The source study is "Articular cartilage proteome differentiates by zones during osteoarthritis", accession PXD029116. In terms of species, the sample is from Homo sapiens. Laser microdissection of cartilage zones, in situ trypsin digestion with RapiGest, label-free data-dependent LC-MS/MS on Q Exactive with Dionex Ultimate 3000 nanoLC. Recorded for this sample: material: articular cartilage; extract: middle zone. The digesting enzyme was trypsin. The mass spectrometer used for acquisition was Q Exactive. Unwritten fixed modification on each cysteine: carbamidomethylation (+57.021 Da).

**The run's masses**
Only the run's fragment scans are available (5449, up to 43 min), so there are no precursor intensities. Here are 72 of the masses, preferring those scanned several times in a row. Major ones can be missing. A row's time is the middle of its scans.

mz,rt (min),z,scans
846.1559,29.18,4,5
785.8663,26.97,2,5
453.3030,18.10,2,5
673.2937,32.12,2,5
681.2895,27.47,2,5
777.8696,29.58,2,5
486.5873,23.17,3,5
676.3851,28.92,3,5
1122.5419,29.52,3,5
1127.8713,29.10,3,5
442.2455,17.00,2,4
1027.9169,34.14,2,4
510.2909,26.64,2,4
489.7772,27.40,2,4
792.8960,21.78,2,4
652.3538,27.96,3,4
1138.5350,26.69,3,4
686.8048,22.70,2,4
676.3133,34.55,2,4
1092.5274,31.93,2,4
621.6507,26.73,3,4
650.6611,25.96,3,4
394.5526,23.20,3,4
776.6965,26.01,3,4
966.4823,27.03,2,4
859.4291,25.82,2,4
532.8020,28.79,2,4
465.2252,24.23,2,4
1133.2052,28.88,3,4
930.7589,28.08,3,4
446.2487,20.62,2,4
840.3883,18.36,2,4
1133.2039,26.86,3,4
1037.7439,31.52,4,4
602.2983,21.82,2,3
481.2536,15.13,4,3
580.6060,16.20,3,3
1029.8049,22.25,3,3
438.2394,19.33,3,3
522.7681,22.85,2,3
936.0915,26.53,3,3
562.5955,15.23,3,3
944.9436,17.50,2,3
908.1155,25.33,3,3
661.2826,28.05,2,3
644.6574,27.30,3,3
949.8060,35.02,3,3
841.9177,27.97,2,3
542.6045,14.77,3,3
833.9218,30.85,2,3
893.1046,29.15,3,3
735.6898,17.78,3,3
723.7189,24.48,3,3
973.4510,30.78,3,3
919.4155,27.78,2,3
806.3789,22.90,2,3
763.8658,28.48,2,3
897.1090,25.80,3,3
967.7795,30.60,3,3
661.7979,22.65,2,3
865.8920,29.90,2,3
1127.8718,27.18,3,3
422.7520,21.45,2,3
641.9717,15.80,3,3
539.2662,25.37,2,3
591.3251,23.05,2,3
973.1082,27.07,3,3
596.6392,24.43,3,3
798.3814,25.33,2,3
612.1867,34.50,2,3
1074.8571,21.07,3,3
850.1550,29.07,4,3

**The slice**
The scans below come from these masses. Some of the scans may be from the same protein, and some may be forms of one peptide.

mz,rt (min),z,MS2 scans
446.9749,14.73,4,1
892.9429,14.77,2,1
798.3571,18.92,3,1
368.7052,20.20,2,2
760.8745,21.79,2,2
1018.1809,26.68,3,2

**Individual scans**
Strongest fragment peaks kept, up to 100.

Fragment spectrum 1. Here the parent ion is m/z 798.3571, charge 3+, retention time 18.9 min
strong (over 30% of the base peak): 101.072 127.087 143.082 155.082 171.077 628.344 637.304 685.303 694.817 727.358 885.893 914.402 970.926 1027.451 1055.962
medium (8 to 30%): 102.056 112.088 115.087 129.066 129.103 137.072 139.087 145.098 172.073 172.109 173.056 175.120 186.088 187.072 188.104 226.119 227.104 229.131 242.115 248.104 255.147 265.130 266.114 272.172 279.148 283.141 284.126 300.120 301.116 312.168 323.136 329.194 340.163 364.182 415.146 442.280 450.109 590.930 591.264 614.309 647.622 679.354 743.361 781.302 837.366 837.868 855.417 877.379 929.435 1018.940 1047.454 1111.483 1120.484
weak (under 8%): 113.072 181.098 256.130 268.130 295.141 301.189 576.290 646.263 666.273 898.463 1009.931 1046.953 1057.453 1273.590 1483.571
Best match: GPQGP[Oxidation]P[Oxidation]GPP[Oxidation]GDDGMRGEDGEIGPR 75% / something else 25%
Peak assignments:
m/z 175.120: y1+ +R
m/z 272.172: y2+ +P
m/z 329.194: y3+ +G
m/z 442.280: y4+ +I
m/z 628.344: y6+ +GE
m/z 929.435: y9+ +GED
m/z 1273.590: y12+ +GMR
m/z 637.304: y12++
m/z 694.817: y13++ +D
m/z 837.366: y16++ +P[Oxidation]GD
m/z 885.893: y17++ +P
m/z 914.402: y18++ +G
m/z 970.926: y19++ +P[Oxidation]
m/z 1027.451: y20++ +P[Oxidation]
m/z 1055.962: y21++ +G
m/z 155.082: b2+ +GP
m/z 283.141: b3+ +Q
m/z 340.163: b4+ +G
m/z 312.168: y3-NH3+
m/z 877.379: y17-NH3++
m/z 1018.940: y20-NH3++
m/z 1046.953: y21-H2O++
m/z 1047.454: y21-NH3++
m/z 1111.483: y22-NH3++
m/z 137.072: b2-H2O+
m/z 265.130: b3-H2O+
m/z 266.114: b3-NH3+
m/z 323.136: b4-NH3+
m/z 127.087: a2+
m/z 255.147: a3+
m/z 143.082: int. GP[Oxidation]-CO
m/z 171.077: int. GP[Oxidation]
m/z 173.056: int. GD
m/z 186.088: int. QG
m/z 187.072: int. GE
m/z 226.119: int. PQ
m/z 227.104: int. P[Oxidation]P[Oxidation]
m/z 268.130: int. P[Oxidation]GP
m/z 284.126: int. GP[Oxidation]P[Oxidation]
m/z 101.072: Q immonium
m/z 102.056: E immonium
m/z 112.088: R-NH3 immonium
m/z 837.868: y16++ isotope

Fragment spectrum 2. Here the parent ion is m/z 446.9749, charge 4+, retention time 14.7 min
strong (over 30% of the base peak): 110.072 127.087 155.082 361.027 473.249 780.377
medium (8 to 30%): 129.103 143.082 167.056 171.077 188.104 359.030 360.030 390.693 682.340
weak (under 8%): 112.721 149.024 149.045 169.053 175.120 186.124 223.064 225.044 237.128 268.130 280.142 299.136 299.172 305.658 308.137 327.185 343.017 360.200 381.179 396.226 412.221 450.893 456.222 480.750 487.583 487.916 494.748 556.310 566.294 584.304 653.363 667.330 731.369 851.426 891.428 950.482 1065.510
Best match: GPP[Oxidation]GPP[Oxidation]GKDGLP[Oxidation]GHP[Oxidation]GQR 65% / something else 35%
Peak assignments:
m/z 175.120: y1+ +R
m/z 360.200: y3+ +GQ
m/z 473.249: y4+ +P[Oxidation]
m/z 237.128: y4++
m/z 305.658: y5++ +H
m/z 667.330: y6+ +G
m/z 780.377: y7+ +P[Oxidation]
m/z 390.693: y7++
m/z 950.482: y9+ +GL
m/z 1065.510: y10+ +D
m/z 682.340: y13++ +P[Oxidation]GK
m/z 487.583: y14+++ +P
m/z 155.082: b2+ +GP
m/z 268.130: b3+ +P[Oxidation]
m/z 456.222: y4-NH3+
m/z 127.087: a2+
m/z 143.082: int. P[Oxidation]G-CO
m/z 171.077: int. P[Oxidation]G
m/z 186.124: int. GK
m/z 299.136: int. P[Oxidation]GQ
m/z 299.172: int. P[Oxidation]GK
m/z 308.137: int. P[Oxidation]GH
m/z 381.179: int. P[Oxidation]GPP[Oxidation]
m/z 396.226: int. PP[Oxidation]GK
m/z 566.294: int. P[Oxidation]GPP[Oxidation]GK
m/z 584.304: int. P[Oxidation]GKDGL
m/z 110.072: H immonium
m/z 487.916: y14+++ isotope

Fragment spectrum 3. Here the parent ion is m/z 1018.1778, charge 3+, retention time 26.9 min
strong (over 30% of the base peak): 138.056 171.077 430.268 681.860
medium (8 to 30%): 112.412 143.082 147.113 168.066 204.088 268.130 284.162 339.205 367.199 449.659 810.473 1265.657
Best match: GIP[Oxidation]GP[Oxidation]VGEQGLPGAAGQDGPPGPM[Oxidation]GPP[Oxidation]GLP[Oxidation]GLK 15% / GIP[Oxidation]GPVGEQGLP[Oxidation]GAAGQDGPPGPM[Oxidation]GP[Oxidation]PGLP[Oxidation]GLK 15% / GIP[Oxidation]GP[Oxidation]VGEQGLPGAAGQDGPP[Oxidation]GPMGP[Oxidation]PGLP[Oxidation]GLK 10% / something else 60%
The fragments leave the site open.
Peak assignments, assuming the first:
m/z 147.113: y1+ +K
m/z 430.268: y4+ +P[Oxidation]GL
m/z 810.473: y8+
m/z 1265.657: y13+
m/z 681.860: y14++ +P
m/z 284.162: b3+ +GIP[Oxidation]
m/z 143.082: int. AA
m/z 171.077: int. P[Oxidation]G
m/z 268.130: int. GPP[Oxidation]
m/z 339.205: int. LPGA

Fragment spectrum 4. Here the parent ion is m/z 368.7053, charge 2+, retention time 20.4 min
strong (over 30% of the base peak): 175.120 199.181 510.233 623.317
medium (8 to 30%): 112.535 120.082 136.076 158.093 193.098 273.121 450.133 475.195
Best match: LLAGPHE 75% / something else 25%
Peak assignments:
m/z 510.233: y5+
m/z 623.317: y6+ +L
m/z 199.181: a2+

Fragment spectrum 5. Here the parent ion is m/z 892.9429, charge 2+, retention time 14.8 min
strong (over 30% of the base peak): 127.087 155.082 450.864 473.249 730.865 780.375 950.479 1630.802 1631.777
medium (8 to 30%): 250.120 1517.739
Best match: GPP[Oxidation]GPP[Oxidation]GKDGLP[Oxidation]GHP[Oxidation]GQR 35% / something else 65%
Peak assignments:
m/z 473.249: y4+
m/z 780.375: y7+ +P[Oxidation]GH
m/z 950.479: y9+ +GL
m/z 730.865: y14++
m/z 1517.739: y15+ +G
m/z 1630.802: y16+ +P[Oxidation]
m/z 155.082: b2+ +GP
m/z 250.120: b3-H2O+
m/z 127.087: a2+

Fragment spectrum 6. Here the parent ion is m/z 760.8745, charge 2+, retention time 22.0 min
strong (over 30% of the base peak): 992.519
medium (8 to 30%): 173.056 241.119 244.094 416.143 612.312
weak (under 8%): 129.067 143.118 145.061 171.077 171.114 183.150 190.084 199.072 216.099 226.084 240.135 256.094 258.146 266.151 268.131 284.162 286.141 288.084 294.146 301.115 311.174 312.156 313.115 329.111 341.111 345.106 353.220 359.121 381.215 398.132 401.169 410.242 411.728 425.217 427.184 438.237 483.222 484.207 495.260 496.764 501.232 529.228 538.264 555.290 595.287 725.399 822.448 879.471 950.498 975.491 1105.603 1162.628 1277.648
Best match: no confident match

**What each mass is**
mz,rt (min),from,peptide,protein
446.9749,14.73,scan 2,GPP[Oxidation]GPP[Oxidation]GKDGLP[Oxidation]GHP[Oxidation]GQR (uncertain),"COL11A1 (or a close relative), if the peptide is right"
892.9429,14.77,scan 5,GPP[Oxidation]GPP[Oxidation]GKDGLP[Oxidation]GHP[Oxidation]GQR (only a guess),"COL11A1 (or a close relative), if the peptide is right"
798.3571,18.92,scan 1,GPQGP[Oxidation]P[Oxidation]GPP[Oxidation]GDDGMRGEDGEIGPR (uncertain),"COL11A1, if the peptide is right"
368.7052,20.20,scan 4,LLAGPHE (uncertain),"CHRDL2, if the peptide is right"
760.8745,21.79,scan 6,no label,-
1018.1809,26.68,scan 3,GIP[Oxidation]GP[Oxidation]VGEQGLPGAAGQDGPPGPM[Oxidation]GPP[Oxidation]GLP[Oxidation]GLK (only a guess),"COL11A1, if the peptide is right"